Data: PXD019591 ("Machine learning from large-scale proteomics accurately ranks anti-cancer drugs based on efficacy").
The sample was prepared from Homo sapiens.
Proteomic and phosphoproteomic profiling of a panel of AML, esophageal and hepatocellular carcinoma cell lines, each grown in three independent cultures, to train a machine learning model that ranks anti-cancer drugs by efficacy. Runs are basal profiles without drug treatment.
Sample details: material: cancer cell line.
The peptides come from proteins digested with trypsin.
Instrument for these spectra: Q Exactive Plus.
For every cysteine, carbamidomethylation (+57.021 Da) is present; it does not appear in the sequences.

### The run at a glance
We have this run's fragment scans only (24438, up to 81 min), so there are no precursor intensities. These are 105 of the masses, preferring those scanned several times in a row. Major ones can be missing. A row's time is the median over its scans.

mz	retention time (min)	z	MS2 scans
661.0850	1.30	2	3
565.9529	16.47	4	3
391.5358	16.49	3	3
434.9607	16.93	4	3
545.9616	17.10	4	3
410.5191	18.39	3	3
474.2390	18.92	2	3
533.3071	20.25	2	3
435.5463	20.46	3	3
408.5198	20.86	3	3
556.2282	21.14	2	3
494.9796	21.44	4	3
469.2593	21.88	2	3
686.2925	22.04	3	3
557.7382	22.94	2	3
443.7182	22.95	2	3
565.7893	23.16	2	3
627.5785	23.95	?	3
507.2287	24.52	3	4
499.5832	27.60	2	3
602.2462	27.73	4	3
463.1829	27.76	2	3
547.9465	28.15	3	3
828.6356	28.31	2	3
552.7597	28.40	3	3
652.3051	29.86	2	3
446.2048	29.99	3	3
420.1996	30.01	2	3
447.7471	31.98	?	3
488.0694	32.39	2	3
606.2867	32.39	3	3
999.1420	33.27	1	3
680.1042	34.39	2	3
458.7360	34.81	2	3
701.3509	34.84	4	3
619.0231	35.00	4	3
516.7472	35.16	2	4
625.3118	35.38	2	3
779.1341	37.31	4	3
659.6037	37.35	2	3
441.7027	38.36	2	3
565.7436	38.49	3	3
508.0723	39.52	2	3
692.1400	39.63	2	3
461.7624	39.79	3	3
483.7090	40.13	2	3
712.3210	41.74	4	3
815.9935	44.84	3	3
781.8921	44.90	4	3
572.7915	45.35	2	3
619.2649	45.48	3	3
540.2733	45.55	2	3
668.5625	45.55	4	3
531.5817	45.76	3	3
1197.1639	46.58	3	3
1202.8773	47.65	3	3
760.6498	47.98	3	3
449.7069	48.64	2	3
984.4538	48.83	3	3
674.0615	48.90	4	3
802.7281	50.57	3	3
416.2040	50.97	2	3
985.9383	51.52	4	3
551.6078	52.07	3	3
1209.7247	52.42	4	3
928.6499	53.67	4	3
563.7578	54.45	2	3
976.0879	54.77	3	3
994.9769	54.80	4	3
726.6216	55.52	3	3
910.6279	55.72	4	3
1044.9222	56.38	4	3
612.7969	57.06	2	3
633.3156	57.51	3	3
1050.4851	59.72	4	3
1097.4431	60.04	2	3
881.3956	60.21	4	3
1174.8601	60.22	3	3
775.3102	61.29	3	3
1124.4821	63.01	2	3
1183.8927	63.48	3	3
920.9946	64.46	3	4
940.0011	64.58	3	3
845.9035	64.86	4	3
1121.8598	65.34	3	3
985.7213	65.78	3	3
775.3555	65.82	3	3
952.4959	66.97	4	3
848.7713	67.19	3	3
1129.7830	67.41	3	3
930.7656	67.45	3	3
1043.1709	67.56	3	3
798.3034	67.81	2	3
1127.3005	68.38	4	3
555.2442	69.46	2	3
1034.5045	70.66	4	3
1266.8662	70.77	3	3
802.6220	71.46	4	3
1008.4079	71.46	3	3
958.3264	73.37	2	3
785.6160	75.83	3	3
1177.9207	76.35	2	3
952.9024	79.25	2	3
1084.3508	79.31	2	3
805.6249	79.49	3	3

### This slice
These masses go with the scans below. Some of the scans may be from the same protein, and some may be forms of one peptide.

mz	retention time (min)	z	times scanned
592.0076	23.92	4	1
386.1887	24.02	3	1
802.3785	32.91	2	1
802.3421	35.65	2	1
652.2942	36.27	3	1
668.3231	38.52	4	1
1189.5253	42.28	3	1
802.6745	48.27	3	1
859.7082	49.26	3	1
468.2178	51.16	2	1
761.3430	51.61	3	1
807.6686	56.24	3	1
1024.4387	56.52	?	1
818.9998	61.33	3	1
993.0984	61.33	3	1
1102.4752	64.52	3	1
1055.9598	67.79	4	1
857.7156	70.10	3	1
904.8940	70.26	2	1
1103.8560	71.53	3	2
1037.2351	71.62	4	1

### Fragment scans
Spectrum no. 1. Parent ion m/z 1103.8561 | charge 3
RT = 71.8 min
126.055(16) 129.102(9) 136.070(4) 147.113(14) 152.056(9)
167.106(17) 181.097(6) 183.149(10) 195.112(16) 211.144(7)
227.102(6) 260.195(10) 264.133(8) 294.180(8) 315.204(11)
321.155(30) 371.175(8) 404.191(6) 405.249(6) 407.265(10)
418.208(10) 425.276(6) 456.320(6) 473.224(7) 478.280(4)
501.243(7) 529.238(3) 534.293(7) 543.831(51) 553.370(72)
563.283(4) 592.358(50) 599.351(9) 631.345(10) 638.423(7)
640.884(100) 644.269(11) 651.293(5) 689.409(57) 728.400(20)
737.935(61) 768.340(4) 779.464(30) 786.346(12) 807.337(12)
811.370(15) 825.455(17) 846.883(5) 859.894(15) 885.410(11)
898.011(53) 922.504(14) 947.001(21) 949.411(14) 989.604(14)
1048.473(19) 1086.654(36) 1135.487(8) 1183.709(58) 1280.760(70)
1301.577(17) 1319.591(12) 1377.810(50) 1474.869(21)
Fragment annotation:
* 640.884 = y12 2+
* 553.370 = y5
* 1280.760 = y12
* 737.935 = y14 2+
* 1183.709 = y11
* 689.409 = y13 2+
* 898.011 = y18-H3PO4 2+
* 543.831 = y10 2+
* 1377.810 = y13
* 592.358 = y11 2+
* 1086.654 = y10
* 779.464 = y7
* 947.001 = y18 2+
* 1474.869 = y14
* 1048.473 = b10
* 195.112 = internal PP
* 989.604 = y9
* 147.113 = y1
* 949.411 = b9
* 1319.591 = b13-H3PO4
* 807.337 = b7
* 644.269 = internal PLCSAD
* 260.195 = y2
* 407.265 = internal PPVL
* 183.149 = internal PL-CO
* 631.345 = internal PPPLPE
* 599.351 = internal PPPPPL
* 129.102 = y1-H2O
* 294.180 = internal PPV
* 371.175 = internal PLC
* 534.293 = internal PPLPE
* 211.144 = internal PL
* 227.102 = internal PE
* 405.249 = internal PPPL
* 456.320 = y4
Rank 1: YPLCSADAAVSTT[+79.9663]PPGS[+79.9663]PPPPPPLPEPPVLK
P(correct): 40%
Other candidates: YPLCSADAAVS[+79.9663]TTPPGS[+79.9663]PPPPPPLPEPPVLK (prob. 40%); YPLCSADAAVST[+79.9663]TPPGS[+79.9663]PPPPPPLPEPPVLK (prob. 15%)
Localization is not certain.
From: Death-inducer obliterator 1 (DIDO1, Q9BTC0)

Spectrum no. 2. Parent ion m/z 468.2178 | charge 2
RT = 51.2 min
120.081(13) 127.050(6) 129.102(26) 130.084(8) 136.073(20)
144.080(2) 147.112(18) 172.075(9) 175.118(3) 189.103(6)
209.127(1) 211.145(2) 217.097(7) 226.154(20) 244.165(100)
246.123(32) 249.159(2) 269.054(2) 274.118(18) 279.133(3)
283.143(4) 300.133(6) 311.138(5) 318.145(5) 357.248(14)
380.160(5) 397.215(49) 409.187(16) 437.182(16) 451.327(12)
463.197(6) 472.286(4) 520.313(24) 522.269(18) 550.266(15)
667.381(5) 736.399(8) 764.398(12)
Fragment annotation:
* 244.165 = y2
* 129.102 = y1-H2O
* 520.313 = y4
* 226.154 = y2-H2O
* 136.073 = immonium Y
* 147.112 = y1
* 357.248 = y3
* 120.081 = immonium F
* 736.399 = y6-H3PO4
* 130.084 = y1-NH3
* 318.145 = b3-H3PO4
* 667.381 = y5
* 311.138 = internal FY
* 283.143 = internal FY-CO
* 269.054 = b2
* 211.145 = internal LP
Rank 1: TS[+79.9663]FYLPK
P(correct): 85%
Other candidates: T[+79.9663]SFYLPK (prob. 10%)
Localization is not certain.
From: Ras association domain-containing protein 1 (RASSF1, Q9NS23)

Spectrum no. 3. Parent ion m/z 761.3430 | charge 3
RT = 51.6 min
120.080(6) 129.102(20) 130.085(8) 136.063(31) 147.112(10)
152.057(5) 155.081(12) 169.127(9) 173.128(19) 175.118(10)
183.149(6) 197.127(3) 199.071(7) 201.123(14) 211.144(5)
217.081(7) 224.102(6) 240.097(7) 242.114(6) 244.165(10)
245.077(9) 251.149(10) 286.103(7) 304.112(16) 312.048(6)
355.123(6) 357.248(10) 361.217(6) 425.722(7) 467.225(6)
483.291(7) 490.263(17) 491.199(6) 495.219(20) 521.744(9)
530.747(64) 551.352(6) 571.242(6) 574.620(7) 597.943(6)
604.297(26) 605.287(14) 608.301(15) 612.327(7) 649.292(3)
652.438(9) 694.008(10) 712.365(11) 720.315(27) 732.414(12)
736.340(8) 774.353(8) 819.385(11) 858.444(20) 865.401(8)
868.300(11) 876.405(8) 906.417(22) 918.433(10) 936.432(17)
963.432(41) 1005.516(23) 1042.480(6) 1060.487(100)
Fragment annotation:
* 1060.487 = y10
* 530.747 = y10 2+
* 963.432 = y9
* 720.315 = y6
* 906.417 = y8
* 173.128 = a2
* 490.263 = y4
* 605.287 = y5
* 201.123 = b2
* 155.081 = internal PG
* 868.300 = b8
* 819.385 = y7
* 175.118 = y1
* 245.077 = internal DE
* 521.744 = y10-H2O 2+
* 217.081 = internal DE-CO
* 242.114 = internal PGS
* 224.102 = internal PGS-H2O
* 1042.480 = y10-H2O
* 361.217 = y3
Rank 1: SISSS[+79.9663]NPDLAVAPGSVDDEVSR
P(correct): 40%
Other candidates: SISS[+79.9663]SNPDLAVAPGSVDDEVSR (prob. 30%); SIS[+79.9663]SSNPDLAVAPGSVDDEVSR (prob. 25%)
Localization is not certain.
From: Dedicator of cytokinesis protein 6 (DOCK6, Q96HP0)

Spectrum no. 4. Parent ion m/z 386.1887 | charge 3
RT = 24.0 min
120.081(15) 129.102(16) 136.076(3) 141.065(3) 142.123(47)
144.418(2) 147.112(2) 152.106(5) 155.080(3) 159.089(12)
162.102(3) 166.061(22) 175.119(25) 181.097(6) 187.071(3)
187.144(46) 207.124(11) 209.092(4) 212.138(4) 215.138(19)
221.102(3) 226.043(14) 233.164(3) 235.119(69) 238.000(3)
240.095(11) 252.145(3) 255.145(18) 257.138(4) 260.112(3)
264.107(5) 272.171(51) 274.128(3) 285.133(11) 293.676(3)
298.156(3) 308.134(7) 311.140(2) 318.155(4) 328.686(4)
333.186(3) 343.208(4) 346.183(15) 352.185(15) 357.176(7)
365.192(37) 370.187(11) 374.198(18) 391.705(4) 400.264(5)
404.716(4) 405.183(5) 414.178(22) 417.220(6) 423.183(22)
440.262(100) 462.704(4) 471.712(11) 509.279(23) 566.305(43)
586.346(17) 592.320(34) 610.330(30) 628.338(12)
Fragment annotation:
* 440.262 = y4
* 235.119 = internal PH
* 272.171 = y2
* 187.144 = a2
* 610.330 = y6-H3PO4
* 175.119 = y1
* 509.279 = y5-H3PO4
* 423.183 = y7 2+
* 414.178 = y7-H2O 2+
* 215.138 = b2
* 255.145 = y2-NH3
* 374.198 = y7-H3PO4 2+
* 207.124 = internal PH-CO
* 471.712 = y8 2+
* 462.704 = y8-H2O 2+
* 343.208 = y3
Rank 1: ITPHTS[+79.9663]PAPR
P(correct): 90%
Other candidates: ITPHT[+79.9663]SPAPR (prob. 5%)
Localization is not certain.
From: PAN2-PAN3 deadenylation complex subunit PAN3 (PAN3, Q58A45)

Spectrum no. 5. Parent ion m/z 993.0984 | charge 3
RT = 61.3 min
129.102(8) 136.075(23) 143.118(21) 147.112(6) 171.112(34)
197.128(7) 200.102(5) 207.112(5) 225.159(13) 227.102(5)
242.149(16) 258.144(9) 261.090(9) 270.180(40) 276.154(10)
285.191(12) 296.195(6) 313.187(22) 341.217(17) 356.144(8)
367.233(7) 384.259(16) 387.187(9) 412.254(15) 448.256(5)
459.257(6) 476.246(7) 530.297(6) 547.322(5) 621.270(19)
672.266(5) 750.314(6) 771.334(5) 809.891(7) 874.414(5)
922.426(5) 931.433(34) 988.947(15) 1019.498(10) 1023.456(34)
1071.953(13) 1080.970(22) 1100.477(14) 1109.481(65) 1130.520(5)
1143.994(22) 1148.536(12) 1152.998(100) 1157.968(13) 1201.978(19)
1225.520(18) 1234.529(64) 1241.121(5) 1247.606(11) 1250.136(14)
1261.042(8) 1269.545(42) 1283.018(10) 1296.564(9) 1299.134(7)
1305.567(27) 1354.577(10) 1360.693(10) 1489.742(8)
Fragment annotation:
* 1152.998 = y20-H3PO4 2+
* 1109.481 = y19-H3PO4 2+
* 1234.529 = y21-H3PO4 2+
* 270.180 = b3
* 171.112 = b2
* 931.433 = y15 2+
* 1023.456 = y17-H3PO4 2+
* 1305.567 = y23-H3PO4 2+
* 136.075 = immonium Y
* 1080.970 = y18-H3PO4 2+
* 143.118 = a2
* 1201.978 = y20 2+
* 621.270 = y5
* 341.217 = b4
* 242.149 = internal VAA
* 384.259 = a5
* 988.947 = y16 2+
* 412.254 = b5
* 1148.536 = y9
* 1247.606 = y10
* 1360.693 = y11
* 276.154 = y2
* 1019.498 = y8
* 387.187 = y3-H2O
* 258.144 = y2-H2O
* 1489.742 = y12
* 129.102 = y1-H2O
* 809.891 = y13 2+
* 147.112 = y1
* 750.314 = y6
* 922.426 = y15-H2O 2+
* 874.414 = y14 2+
* 1130.520 = y9-H2O
Rank 1: GLVAAYSGDS[+79.9663]DNEEELVERLESEEEK
P(correct): 99%
From: RNA-binding protein 5 (RBM5, P52756)

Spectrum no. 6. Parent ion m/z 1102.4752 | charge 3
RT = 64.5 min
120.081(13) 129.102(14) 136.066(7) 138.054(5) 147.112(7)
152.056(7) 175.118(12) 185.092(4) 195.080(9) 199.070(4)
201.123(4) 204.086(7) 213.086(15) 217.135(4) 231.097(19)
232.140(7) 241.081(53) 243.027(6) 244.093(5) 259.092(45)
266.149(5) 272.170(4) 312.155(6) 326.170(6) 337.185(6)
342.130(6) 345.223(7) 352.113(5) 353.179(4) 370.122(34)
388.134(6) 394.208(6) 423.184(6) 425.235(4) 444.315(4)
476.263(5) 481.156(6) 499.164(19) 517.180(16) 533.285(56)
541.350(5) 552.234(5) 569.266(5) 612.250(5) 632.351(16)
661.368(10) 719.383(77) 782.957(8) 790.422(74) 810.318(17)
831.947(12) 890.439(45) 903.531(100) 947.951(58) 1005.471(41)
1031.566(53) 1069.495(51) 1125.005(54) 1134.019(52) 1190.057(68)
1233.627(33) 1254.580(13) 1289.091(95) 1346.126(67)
Fragment annotation:
* 719.383 = y7
* 790.422 = y8
* 1346.126 = y24-H3PO4 2+
* 947.951 = y17 2+
* 533.285 = y5
* 1125.005 = y20-H2O 2+
* 241.081 = b2-H2O
* 1031.566 = y10
* 1134.019 = y20 2+
* 259.092 = b2
* 890.439 = y16 2+
* 1005.471 = y18 2+
* 370.122 = b3-H2O
* 1233.627 = y12
* 231.097 = a2
* 499.164 = b4-H2O
* 632.351 = y6
* 517.180 = b4
* 120.081 = immonium F
* 175.118 = y1
* 345.223 = y3
* 232.140 = y2
* 388.134 = b3
* 612.250 = b5-H2O
* 244.093 = internal DQ
* 476.263 = y4
Rank 1: EEEEIS[+79.9663]ELQEDDRDQFSDQLASVGMLGR
P(correct): 98%
From: Exportin-4 (XPO4, Q9C0E2)

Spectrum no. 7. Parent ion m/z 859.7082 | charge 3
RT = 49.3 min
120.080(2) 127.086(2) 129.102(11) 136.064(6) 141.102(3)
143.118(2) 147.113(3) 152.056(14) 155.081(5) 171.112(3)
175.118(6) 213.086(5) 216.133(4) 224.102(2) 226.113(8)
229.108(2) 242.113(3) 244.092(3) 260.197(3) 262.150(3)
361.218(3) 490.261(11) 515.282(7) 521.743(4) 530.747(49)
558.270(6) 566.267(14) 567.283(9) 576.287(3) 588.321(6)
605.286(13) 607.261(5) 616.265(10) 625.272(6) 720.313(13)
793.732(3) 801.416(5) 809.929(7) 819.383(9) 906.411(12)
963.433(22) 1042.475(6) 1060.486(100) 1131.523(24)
Fragment annotation:
* 1060.486 = y10
* 530.747 = y10 2+
* 1131.523 = y11
* 963.433 = y9
* 566.267 = y11 2+
* 605.286 = y5
* 720.313 = y6
* 906.411 = y8
* 490.261 = y4
* 819.383 = y7
* 1042.475 = y10-H2O
* 625.272 = b12-H3PO4 2+
* 175.118 = y1
* 155.081 = internal PG
* 213.086 = internal PD
* 216.133 = b2
* 521.743 = y10-H2O 2+
* 361.218 = y3
* 242.113 = internal PGS
* 171.112 = internal AV
* 262.150 = y2
* 143.118 = internal AV-CO
* 224.102 = internal PGS-H2O
* 127.086 = internal PG-CO
Rank 1: SKS[+79.9663]ISSS[+79.9663]NPDLAVAPGSVDDEVSR
P(correct): 25%
Other candidates: SKSIS[+79.9663]SS[+79.9663]NPDLAVAPGSVDDEVSR (prob. 20%); SKSISS[+79.9663]S[+79.9663]NPDLAVAPGSVDDEVSR (prob. 15%); SKS[+79.9663]ISS[+79.9663]SNPDLAVAPGSVDDEVSR (prob. 10%)
Localization is not certain.
From: Dedicator of cytokinesis protein 6 (DOCK6, Q96HP0), if the peptide is right

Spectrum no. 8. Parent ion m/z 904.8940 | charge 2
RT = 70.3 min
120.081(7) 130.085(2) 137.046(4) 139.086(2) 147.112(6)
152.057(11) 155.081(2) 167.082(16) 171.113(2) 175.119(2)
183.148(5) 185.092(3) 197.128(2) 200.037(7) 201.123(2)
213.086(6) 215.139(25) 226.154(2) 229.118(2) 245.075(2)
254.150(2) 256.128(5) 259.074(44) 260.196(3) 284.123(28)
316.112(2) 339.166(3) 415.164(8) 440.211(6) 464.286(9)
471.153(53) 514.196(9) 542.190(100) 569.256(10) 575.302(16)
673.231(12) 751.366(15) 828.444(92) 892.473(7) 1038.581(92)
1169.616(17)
Fragment annotation:
* 542.190 = b5-H3PO4
* 828.444 = y8
* 1038.581 = y10
* 471.153 = b4-H3PO4
* 259.074 = b2-H3PO4
* 284.123 = internal PDA
* 1169.616 = y11
* 575.302 = y5
* 673.231 = b6-H3PO4
* 569.256 = internal PGVGEE
* 464.286 = internal PLPGV
* 415.164 = internal PDAM
* 440.211 = internal PGVGE
* 213.086 = internal PD
* 147.112 = y1
* 260.196 = y2
* 185.092 = internal PD-CO
* 155.081 = internal PG
* 254.150 = internal PGV
* 316.112 = internal GEE
* 130.085 = y1-NH3
Rank 1: [+42.0106]-S[+79.9663]M[+15.9949]PDAMPLPGVGEELK
P(correct): 99%
From: S-adenosylhomocysteine hydrolase-like protein 1 (AHCYL1, O43865)

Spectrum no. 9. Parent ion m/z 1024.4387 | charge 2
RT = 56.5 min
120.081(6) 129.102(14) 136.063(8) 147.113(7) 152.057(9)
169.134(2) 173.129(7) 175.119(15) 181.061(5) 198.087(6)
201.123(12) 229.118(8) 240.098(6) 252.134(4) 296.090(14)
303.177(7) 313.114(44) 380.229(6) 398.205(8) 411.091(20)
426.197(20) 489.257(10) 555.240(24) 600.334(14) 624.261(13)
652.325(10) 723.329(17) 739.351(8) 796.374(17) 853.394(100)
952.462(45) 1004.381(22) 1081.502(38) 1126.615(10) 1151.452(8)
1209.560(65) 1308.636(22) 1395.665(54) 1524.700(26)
Fragment annotation:
* 853.394 = y7
* 1209.560 = y10
* 1395.665 = y12
* 952.462 = y8
* 313.114 = b3-H3PO4
* 1081.502 = y9
* 1524.700 = y13
* 555.240 = b5-H3PO4
* 1308.636 = y11
* 411.091 = b3
* 426.197 = b4-H3PO4
* 796.374 = y6
* 175.119 = y1
* 201.123 = internal DL-CO
* 489.257 = y3
* 652.325 = y4
* 739.351 = y5
* 229.118 = internal DL
* 303.177 = y2
* 198.087 = b2-H3PO4
Rank 1: S[+79.9663]QDLESVQEVGGSYWQR
P(correct): 99%
From: HEAT repeat-containing protein 1 (HEATR1, Q9H583)

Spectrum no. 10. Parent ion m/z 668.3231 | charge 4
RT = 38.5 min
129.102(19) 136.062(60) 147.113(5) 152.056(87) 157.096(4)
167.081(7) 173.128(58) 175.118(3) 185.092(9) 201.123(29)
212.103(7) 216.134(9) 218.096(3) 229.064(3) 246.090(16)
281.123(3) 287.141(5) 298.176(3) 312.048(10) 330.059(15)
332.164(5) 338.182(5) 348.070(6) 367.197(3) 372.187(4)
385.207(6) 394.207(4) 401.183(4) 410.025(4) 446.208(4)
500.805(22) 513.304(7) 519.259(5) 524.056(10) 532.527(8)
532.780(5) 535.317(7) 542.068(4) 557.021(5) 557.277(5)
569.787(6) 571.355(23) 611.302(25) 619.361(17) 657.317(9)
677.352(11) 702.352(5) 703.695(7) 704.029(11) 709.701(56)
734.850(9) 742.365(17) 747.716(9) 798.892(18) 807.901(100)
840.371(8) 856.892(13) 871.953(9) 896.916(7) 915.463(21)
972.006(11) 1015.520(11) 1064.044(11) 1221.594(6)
Fragment annotation:
* 807.901 = y16-H3PO4 2+
* 173.128 = a2
* 201.123 = b2
* 611.302 = y12 2+
* 915.463 = y18-H3PO4 2+
* 129.102 = y1-H2O
* 742.365 = y21 3+
* 856.892 = y16 2+
* 1015.520 = y20-H3PO4 2+
* 972.006 = y19-H3PO4 2+
* 1064.044 = y21-H3PO4 2+
* 657.317 = y7
* 871.953 = y17-H3PO4 2+
* 513.304 = internal PSLSK
* 212.103 = internal PGG
* 1221.594 = y12
* 385.207 = internal PSLS
* 332.164 = b3
* 702.352 = y14-H3PO4 2+
* 147.113 = y1
* 519.259 = y10 2+
* 446.208 = b4
* 298.176 = internal PSL
Rank 1: SLMNPSLSKPNIS[+79.9663]PSHSRPPGGSDK
P(correct): 99%
From: Mediator of RNA polymerase II transcription subunit 1 (MED1, Q15648)

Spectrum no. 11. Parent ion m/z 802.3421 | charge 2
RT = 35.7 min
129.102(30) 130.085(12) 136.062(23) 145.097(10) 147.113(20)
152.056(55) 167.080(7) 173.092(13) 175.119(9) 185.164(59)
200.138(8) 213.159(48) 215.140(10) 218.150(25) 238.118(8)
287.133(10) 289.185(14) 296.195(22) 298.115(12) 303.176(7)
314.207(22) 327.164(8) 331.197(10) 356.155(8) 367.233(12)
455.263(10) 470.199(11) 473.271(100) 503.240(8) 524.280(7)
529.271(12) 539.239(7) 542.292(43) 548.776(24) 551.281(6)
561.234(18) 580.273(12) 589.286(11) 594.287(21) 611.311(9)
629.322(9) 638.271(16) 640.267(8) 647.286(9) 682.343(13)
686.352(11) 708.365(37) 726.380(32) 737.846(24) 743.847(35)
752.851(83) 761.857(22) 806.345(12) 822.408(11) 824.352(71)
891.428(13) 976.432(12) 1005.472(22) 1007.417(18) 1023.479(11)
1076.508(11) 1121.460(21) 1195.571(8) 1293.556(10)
Fragment annotation:
* 473.271 = y5
* 824.352 = y8
* 185.164 = a2
* 213.159 = b2
* 542.292 = y6-H3PO4
* 726.380 = y8-H3PO4
* 129.102 = y1-H2O
* 218.150 = y2
* 296.195 = b3-H2O
* 314.207 = b3
* 1121.460 = y11-H3PO4
* 147.113 = y1
* 561.234 = y11-H3PO4 2+
* 1007.417 = y10-H3PO4
* 289.185 = y3
* 173.092 = internal TA
* 367.233 = b4-H2O
* 806.345 = y8-H2O
* 130.085 = y1-NH3
* 455.263 = y5-H2O
* 145.097 = internal TA-CO
* 287.133 = internal TAN
* 215.140 = internal LT
* 629.322 = y7-H3PO4
* 327.164 = internal PSAA
* 640.267 = y6
* 200.138 = y2-H2O
Rank 1: VLTANS[+79.9663]NPSS[+79.9663]PSAAK
P(correct): 98%
From: MRG/MORF4L-binding protein (MRGBP, Q9NV56)

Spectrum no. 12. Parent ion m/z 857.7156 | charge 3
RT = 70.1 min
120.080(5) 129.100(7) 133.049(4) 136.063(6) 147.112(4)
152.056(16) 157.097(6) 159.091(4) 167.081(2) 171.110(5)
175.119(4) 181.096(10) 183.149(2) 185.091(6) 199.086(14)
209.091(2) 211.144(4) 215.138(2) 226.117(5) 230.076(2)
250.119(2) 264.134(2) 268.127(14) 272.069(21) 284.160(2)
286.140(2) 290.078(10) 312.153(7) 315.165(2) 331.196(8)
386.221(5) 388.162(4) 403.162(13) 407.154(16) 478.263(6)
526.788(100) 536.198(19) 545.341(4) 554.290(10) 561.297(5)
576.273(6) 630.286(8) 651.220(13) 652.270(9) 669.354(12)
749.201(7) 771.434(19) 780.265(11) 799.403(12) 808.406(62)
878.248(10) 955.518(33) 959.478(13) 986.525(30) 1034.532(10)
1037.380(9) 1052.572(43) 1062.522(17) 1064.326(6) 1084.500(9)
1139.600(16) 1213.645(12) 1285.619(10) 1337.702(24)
Fragment annotation:
* 526.788 = y10 2+
* 1052.572 = y10
* 955.518 = y9
* 1337.702 = y13
* 536.198 = b5-H3PO4
* 771.434 = y7
* 1139.600 = y11
* 407.154 = b4-H3PO4
* 268.127 = internal PTS-H2O
* 651.220 = b6-H3PO4
* 669.354 = y13 2+
* 780.265 = b7-H3PO4
* 181.096 = a2
* 878.248 = b7
* 1037.380 = b9-H3PO4
* 749.201 = b6
* 129.100 = internal VG-CO
* 185.091 = internal SP
* 1064.326 = b8
* 157.097 = internal VG
* 478.263 = y9 2+
* 171.110 = internal AV
* 561.297 = y11-H2O 2+
* 386.221 = y7 2+
* 175.119 = y1
* 545.341 = y5
* 159.091 = immonium W
* 286.140 = internal PTS
* 215.138 = internal TI
* 209.091 = b2
* 167.081 = internal SP-H2O
Rank 1: [-17.0265]-QPS[+79.9663]EEDEWAVPTSPPSPEVGTIR
P(correct): 99%
From: TANK-binding kinase 1-binding protein 1 (TBKBP1, A7MCY6)

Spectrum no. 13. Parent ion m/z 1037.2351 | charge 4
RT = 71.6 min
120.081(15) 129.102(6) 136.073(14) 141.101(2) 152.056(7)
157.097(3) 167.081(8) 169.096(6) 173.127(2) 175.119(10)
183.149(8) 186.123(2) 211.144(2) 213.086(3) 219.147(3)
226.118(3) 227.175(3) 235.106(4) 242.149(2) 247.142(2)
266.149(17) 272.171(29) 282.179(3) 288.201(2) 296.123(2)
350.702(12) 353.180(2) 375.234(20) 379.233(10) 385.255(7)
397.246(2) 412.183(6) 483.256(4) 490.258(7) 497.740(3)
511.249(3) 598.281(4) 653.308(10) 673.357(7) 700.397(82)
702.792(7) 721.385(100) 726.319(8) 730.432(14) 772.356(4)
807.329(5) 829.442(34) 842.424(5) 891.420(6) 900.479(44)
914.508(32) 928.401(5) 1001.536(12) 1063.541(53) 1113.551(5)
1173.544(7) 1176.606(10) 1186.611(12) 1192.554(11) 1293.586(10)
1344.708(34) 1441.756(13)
Fragment annotation:
* 914.508 = y8
* 272.171 = y2
* 120.081 = immonium F
* 730.432 = y6
* 1186.611 = y11
* 1001.536 = y9
* 1192.554 = b11
* 175.119 = y1
* 385.255 = y3
* 891.420 = y16 2+
* 412.183 = internal PDAQ
* 842.424 = y16-H3PO4 2+
* 928.401 = b9-H2O
* 598.281 = internal PIGSQD
* 483.256 = internal PIGSQ
* 511.249 = internal PDAQV
Rank 1: SSFNPDAQVFVPIGSQDSSLSNSPS[+79.9663]PSFGQSPSPTFIPR
P(correct): 50%
Other candidates: SSFNPDAQVFVPIGSQDSSLSNSPSPS[+79.9663]FGQSPSPTFIPR (prob. 10%)
Localization is not certain.
From: Protein Tob2 (TOB2, Q14106), if the peptide is right

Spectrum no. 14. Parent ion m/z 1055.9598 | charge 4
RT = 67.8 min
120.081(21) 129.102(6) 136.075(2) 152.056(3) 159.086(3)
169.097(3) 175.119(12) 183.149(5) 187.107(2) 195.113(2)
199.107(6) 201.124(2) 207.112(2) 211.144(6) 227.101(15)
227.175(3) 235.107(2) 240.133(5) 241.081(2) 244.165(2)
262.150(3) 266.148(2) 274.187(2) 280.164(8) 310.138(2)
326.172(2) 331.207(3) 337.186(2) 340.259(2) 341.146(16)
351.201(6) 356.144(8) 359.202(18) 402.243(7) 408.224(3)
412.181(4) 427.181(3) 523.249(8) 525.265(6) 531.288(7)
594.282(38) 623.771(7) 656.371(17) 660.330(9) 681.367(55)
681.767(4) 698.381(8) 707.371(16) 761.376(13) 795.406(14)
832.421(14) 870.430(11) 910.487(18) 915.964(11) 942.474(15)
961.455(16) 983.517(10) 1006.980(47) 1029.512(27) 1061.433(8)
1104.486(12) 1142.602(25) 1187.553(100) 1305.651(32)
Fragment annotation:
* 1187.553 = y11
* 594.282 = y11 2+
* 120.081 = immonium F
* 961.455 = y9
* 832.421 = y8
* 761.376 = y7
* 175.119 = y1
* 660.330 = y6
* 356.144 = internal PEE
* 531.288 = b6
* 402.243 = y4
* 240.133 = b3
* 427.181 = internal PEEA
* 331.207 = y3
* 326.172 = internal PEV
* 274.187 = y2
* 337.186 = b4
* 266.148 = y5 2+
Rank 1: AAPPPPALT[+79.9663]PDSQTVDSSCKT[+79.9663]PEVS[+79.9663]FLPEEATEEAGVR
P(correct): 10%
Other candidates: AAPPPPALT[+79.9663]PDS[+79.9663]QTVDSSCKT[+79.9663]PEVSFLPEEATEEAGVR (prob. 5%); AAPPPPALT[+79.9663]PDSQTVDSS[+79.9663]CKT[+79.9663]PEVSFLPEEATEEAGVR (prob. 5%); AAPPPPALT[+79.9663]PDSQTVDS[+79.9663]SCKT[+79.9663]PEVSFLPEEATEEAGVR (prob. 5%)
Localization is not certain.
From: Splicing factor, arginine/serine-rich 19 (SCAF1, Q9H7N4), if the peptide is right

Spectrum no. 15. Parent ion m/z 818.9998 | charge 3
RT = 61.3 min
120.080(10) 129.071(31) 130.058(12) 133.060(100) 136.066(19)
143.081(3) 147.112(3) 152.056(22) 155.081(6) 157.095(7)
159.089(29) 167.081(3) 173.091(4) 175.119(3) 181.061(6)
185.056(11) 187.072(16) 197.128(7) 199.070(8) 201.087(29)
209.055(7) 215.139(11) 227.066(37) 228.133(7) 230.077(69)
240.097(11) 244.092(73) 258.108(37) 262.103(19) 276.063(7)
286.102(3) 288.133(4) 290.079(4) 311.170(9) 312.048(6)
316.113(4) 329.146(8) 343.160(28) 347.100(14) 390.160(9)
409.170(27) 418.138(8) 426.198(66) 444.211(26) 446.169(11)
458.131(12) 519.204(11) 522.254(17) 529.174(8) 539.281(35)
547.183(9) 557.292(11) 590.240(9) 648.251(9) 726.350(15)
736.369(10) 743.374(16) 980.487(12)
Fragment annotation:
* 133.060 = y1
* 244.092 = y2-H2O
* 230.077 = b2
* 426.198 = b4-H2O
* 258.108 = internal AGE
* 539.281 = b5-H2O
* 201.087 = internal AE
* 343.160 = b3
* 444.211 = b4
* 262.103 = y2
* 743.374 = b6
* 187.072 = internal GE
* 726.350 = b6-NH3
* 347.100 = internal CDA
* 519.204 = y5
* 215.139 = internal LT
* 557.292 = b5
* 240.097 = internal AGE-H2O
* 590.240 = y6
* 390.160 = y4
* 418.138 = internal CDAA
* 329.146 = internal AAEG
* 228.133 = internal NL
* 276.063 = internal CD
* 197.128 = internal LT-H2O
* 288.133 = internal WT
* 290.079 = internal EC
* 316.113 = y3-NH3
* 173.091 = internal AE-CO
* 143.081 = internal AA
Rank 1: DNLTLWTSDSAGEECDAAEGAEN
P(correct): 90%
From: 14-3-3 protein theta (YWHAQ, P27348)

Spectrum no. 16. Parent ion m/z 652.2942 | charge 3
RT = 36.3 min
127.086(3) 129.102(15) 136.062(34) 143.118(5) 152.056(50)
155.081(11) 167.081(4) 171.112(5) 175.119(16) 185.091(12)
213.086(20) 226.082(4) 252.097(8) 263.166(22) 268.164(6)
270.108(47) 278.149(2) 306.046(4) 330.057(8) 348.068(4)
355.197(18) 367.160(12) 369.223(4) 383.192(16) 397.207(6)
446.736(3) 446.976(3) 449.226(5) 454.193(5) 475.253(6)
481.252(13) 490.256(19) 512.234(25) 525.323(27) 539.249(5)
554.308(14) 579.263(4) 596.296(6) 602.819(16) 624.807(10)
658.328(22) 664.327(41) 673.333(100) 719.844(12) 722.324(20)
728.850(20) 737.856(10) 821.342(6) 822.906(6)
Fragment annotation:
* 673.333 = y14-H3PO4 2+
* 270.108 = b3
* 525.323 = y4
* 512.234 = b5
* 263.166 = y4 2+
* 722.324 = y14 2+
* 213.086 = b2
* 490.256 = y10-H3PO4 2+
* 355.197 = a4
* 175.119 = y1
* 383.192 = b4
* 367.160 = internal PGPD
* 185.091 = a2
* 155.081 = internal PG
* 737.856 = y15-H3PO4 2+
* 624.807 = y13-H3PO4 2+
* 252.097 = b3-H2O
* 268.164 = internal PGL
* 397.207 = internal PGLE
* 596.296 = y12-H3PO4 2+
* 822.906 = y17-H3PO4 2+
* 539.249 = y10 2+
* 454.193 = internal PGPDS
* 143.118 = internal GL-CO
* 171.112 = internal GL
* 127.086 = internal PG-CO
* 446.736 = y9-H3PO4 2+
Rank 1: DPGLEPGPDSPGGSS[+79.9663]PPRR
P(correct): 75%
Other candidates: DPGLEPGPDSPGGS[+79.9663]SPPRR (prob. 15%); DPGLEPGPDS[+79.9663]PGGSSPPRR (prob. 10%)
Localization is not certain.
From: Piezo-type mechanosensitive ion channel component 1 (PIEZO1, Q92508)

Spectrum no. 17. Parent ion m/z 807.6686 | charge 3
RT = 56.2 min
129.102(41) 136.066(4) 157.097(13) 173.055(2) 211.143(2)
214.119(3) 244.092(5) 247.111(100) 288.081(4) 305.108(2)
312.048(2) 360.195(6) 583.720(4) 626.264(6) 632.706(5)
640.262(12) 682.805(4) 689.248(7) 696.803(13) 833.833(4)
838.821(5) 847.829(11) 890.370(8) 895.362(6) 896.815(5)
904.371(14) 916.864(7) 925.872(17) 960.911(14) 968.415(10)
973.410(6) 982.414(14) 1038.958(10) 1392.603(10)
Fragment annotation: none made
Rank 1: no peptide assigned

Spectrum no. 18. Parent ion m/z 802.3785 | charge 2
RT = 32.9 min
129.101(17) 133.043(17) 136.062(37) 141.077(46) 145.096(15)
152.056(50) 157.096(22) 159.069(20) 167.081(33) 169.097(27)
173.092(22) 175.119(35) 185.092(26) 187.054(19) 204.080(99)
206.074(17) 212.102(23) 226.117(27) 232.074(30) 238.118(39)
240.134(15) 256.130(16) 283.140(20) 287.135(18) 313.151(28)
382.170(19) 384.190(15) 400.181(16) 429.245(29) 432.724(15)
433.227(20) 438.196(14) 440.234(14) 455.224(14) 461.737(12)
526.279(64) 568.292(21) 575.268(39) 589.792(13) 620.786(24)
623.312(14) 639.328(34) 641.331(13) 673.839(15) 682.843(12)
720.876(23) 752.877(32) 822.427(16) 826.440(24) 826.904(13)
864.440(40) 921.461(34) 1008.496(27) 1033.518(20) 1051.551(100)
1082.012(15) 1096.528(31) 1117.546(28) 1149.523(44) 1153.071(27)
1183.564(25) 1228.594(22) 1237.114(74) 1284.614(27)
Fragment annotation:
* 1051.551 = y10-H3PO4
* 526.279 = y10-H3PO4 2+
* 1149.523 = y10
* 575.268 = y10 2+
* 429.245 = y4
* 313.151 = internal PQS
* 826.440 = y8-H3PO4
* 173.092 = b2
* 283.140 = internal ANP
* 287.135 = b3
* 129.101 = y1-H2O
* 145.096 = a2
* 384.190 = b4
* 438.196 = b5-NH3
* 455.224 = b5
Rank 1: TANPAPQSQLS[+79.9663]PNAK
P(correct): 95%
Other candidates: TANPAPQS[+79.9663]QLSPNAK (prob. 5%)
Localization is not certain.
From: Protein Tob2 (TOB2, Q14106)

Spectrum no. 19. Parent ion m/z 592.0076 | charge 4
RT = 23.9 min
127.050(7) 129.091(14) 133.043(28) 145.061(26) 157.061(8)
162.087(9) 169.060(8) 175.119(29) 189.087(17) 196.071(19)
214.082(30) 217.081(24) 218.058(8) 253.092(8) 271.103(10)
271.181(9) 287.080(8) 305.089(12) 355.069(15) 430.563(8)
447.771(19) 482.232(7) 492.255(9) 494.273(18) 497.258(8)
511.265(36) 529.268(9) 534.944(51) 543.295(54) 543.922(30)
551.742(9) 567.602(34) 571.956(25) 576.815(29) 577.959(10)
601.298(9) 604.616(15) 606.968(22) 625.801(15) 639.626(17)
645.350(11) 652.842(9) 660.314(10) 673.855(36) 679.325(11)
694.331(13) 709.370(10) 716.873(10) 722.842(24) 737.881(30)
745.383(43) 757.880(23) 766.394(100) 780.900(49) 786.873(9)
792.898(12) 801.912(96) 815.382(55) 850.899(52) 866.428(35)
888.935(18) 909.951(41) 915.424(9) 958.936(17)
Fragment annotation:
* 766.394 = y15-H3PO4 2+
* 801.912 = y16-H3PO4 2+
* 815.382 = y15 2+
* 850.899 = y16 2+
* 909.951 = y18-H3PO4 2+
* 673.855 = y12-H3PO4 2+
* 866.428 = y17-H3PO4 2+
* 567.602 = y16 3+
* 214.082 = b3-H2O
* 737.881 = y14-H3PO4 2+
* 543.922 = y15 3+
* 175.119 = y1
* 576.815 = y10-H3PO4 2+
* 133.043 = immonium C(cam)
* 145.061 = b2
* 217.081 = internal SE
* 722.842 = y12 2+
* 447.771 = y8-H3PO4 2+
* 639.626 = y18 3+
* 958.936 = y18 2+
* 189.087 = internal SE-CO
* 625.801 = y10 2+
* 694.331 = y11 2+
* 305.089 = internal SGC
* 271.103 = b4-H2O
* 709.370 = y13-H3PO4 2+
* 915.424 = y17 2+
* 786.873 = y14 2+
* 271.181 = y4 2+
* 287.080 = internal SGC-H2O
* 218.058 = internal GC
* 127.050 = b2-H2O
* 482.232 = y12 3+
Rank 1: GSSGCSEAGGAGHEEGRAS[+79.9663]PLRR
P(correct): 99%
From: (E3-independent) E2 ubiquitin-conjugating enzyme (UBE2O, Q9C0C9)

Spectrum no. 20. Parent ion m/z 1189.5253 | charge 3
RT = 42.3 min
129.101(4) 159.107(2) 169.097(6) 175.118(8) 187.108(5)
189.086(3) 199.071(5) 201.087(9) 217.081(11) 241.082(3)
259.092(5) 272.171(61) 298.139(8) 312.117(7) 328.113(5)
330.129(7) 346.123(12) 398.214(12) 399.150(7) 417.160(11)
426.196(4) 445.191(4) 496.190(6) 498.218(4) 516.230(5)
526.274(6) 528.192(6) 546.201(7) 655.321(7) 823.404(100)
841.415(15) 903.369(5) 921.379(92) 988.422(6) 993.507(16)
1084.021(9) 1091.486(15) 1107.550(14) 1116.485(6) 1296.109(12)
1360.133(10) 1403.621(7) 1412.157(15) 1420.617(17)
Fragment annotation:
* 823.404 = y8-H3PO4
* 921.379 = y8
* 272.171 = y2
* 1420.617 = y13
* 993.507 = y10-H3PO4
* 1091.486 = y10
* 1107.550 = y11-H3PO4
* 398.214 = y4-H3PO4
* 346.123 = internal SEE
* 417.160 = internal SEEA
* 217.081 = internal SE
* 201.087 = internal EA
* 1084.021 = y21-H3PO4 2+
* 175.118 = y1
* 298.139 = b3-H2O
* 655.321 = y6-H3PO4
* 312.117 = internal EEA-H2O
* 330.129 = internal EEA
* 526.274 = y5-H3PO4
* 988.422 = b9
* 169.097 = b2-H2O
* 1116.485 = b10
* 496.190 = y4
* 187.108 = b2
* 903.369 = y8-H2O
* 516.230 = b5
* 328.113 = internal SEE-H2O
* 199.071 = internal SE-H2O
* 259.092 = internal EE
* 498.218 = b5-H2O
* 426.196 = internal PAEQ
* 445.191 = b4
* 189.086 = internal TS
* 241.082 = internal EE-H2O
Rank 1: VSEEAESQQQWDTSKGEQVSQNGLPAEQGS[+79.9663]PR
P(correct): 90%
From: Spectrin beta chain, non-erythrocytic 1 (SPTBN1, Q01082)

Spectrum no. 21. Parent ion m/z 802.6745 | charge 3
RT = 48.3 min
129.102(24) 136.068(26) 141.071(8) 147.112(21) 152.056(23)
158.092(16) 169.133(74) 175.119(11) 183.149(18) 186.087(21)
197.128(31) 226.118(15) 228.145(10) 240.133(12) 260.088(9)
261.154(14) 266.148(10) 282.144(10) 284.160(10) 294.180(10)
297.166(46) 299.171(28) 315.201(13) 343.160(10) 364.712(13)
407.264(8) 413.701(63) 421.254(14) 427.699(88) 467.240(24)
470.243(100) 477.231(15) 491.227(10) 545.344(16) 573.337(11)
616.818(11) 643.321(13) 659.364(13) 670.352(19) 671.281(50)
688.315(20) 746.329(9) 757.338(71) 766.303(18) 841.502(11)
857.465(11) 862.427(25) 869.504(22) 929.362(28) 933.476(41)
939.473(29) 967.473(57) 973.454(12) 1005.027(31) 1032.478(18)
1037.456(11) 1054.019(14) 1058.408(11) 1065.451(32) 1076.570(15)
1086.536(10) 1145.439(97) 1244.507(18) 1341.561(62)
Fragment annotation:
* 1145.439 = y9
* 427.699 = b8-H3PO4 2+
* 169.133 = internal PV-CO
* 757.338 = b7-H3PO4
* 1341.561 = y11
* 967.473 = b9-H3PO4
* 671.281 = y11 2+
* 297.166 = b3-H3PO4
* 1065.451 = b9
* 197.128 = internal PV
* 929.362 = y7
* 129.102 = y1-H2O
* 147.112 = y1
* 688.315 = b6
* 1244.507 = y10
* 766.303 = y6
* 477.231 = y4
* 261.154 = y2
* 1037.456 = a9
* 1058.408 = y8
* 266.148 = internal PVS-H2O
* 284.160 = internal PVS
* 228.145 = b2
* 294.180 = internal PPV
* 407.264 = internal PIPV
Rank 1: RAS[+79.9663]PPVS[+79.9663]PIPVSEYCESENK
P(correct): 99%
From: Centrosomal protein kizuna (KIZ, Q2M2Z5)

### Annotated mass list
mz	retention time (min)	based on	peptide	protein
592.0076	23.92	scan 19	GSSGCSEAGGAGHEEGRAS[+79.9663]PLRR	UBE2O
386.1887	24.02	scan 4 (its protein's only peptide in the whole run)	ITPHTS[+79.9663]PAPR (site uncertain)	PAN3 (rests on one peptide)
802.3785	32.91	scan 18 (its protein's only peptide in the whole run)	TANPAPQSQLS[+79.9663]PNAK (site uncertain)	TOB2 (rests on one peptide)
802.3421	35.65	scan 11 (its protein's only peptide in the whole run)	VLTANS[+79.9663]NPSS[+79.9663]PSAAK	MRGBP (rests on one peptide)
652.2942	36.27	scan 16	DPGLEPGPDSPGGSS[+79.9663]PPRR (site uncertain)	PIEZO1
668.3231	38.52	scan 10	SLMNPSLSKPNIS[+79.9663]PSHSRPPGGSDK	MED1
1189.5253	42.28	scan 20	VSEEAESQQQWDTSKGEQVSQNGLPAEQGS[+79.9663]PR	SPTBN1
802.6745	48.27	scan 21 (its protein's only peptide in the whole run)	RAS[+79.9663]PPVS[+79.9663]PIPVSEYCESENK	KIZ (rests on one peptide)
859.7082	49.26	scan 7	SKS[+79.9663]ISSS[+79.9663]NPDLAVAPGSVDDEVSR (only a guess)	DOCK6, if the peptide is right
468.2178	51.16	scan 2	TS[+79.9663]FYLPK (site uncertain)	RASSF1
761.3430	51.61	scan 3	SISSS[+79.9663]NPDLAVAPGSVDDEVSR (site uncertain)	DOCK6
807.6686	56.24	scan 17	unknown	-
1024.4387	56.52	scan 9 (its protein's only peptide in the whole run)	S[+79.9663]QDLESVQEVGGSYWQR	HEATR1 (rests on one peptide)
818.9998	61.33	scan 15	DNLTLWTSDSAGEECDAAEGAEN	YWHAQ
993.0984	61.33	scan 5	GLVAAYSGDS[+79.9663]DNEEELVERLESEEEK	RBM5
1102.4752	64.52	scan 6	EEEEIS[+79.9663]ELQEDDRDQFSDQLASVGMLGR	XPO4
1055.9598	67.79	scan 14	AAPPPPALT[+79.9663]PDSQTVDSSCKT[+79.9663]PEVS[+79.9663]FLPEEATEEAGVR (only a guess)	SCAF1, if the peptide is right
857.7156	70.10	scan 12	[-17.0265]-QPS[+79.9663]EEDEWAVPTSPPSPEVGTIR	TBKBP1
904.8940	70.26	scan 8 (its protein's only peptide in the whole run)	[+42.0106]-S[+79.9663]M[+15.9949]PDAMPLPGVGEELK	AHCYL1 (rests on one peptide)
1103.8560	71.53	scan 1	YPLCSADAAVSTT[+79.9663]PPGS[+79.9663]PPPPPPLPEPPVLK (site uncertain)	DIDO1
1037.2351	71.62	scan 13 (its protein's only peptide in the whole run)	SSFNPDAQVFVPIGSQDSSLSNSPS[+79.9663]PSFGQSPSPTFIPR (only a guess)	TOB2, if the peptide is right (rests on one peptide)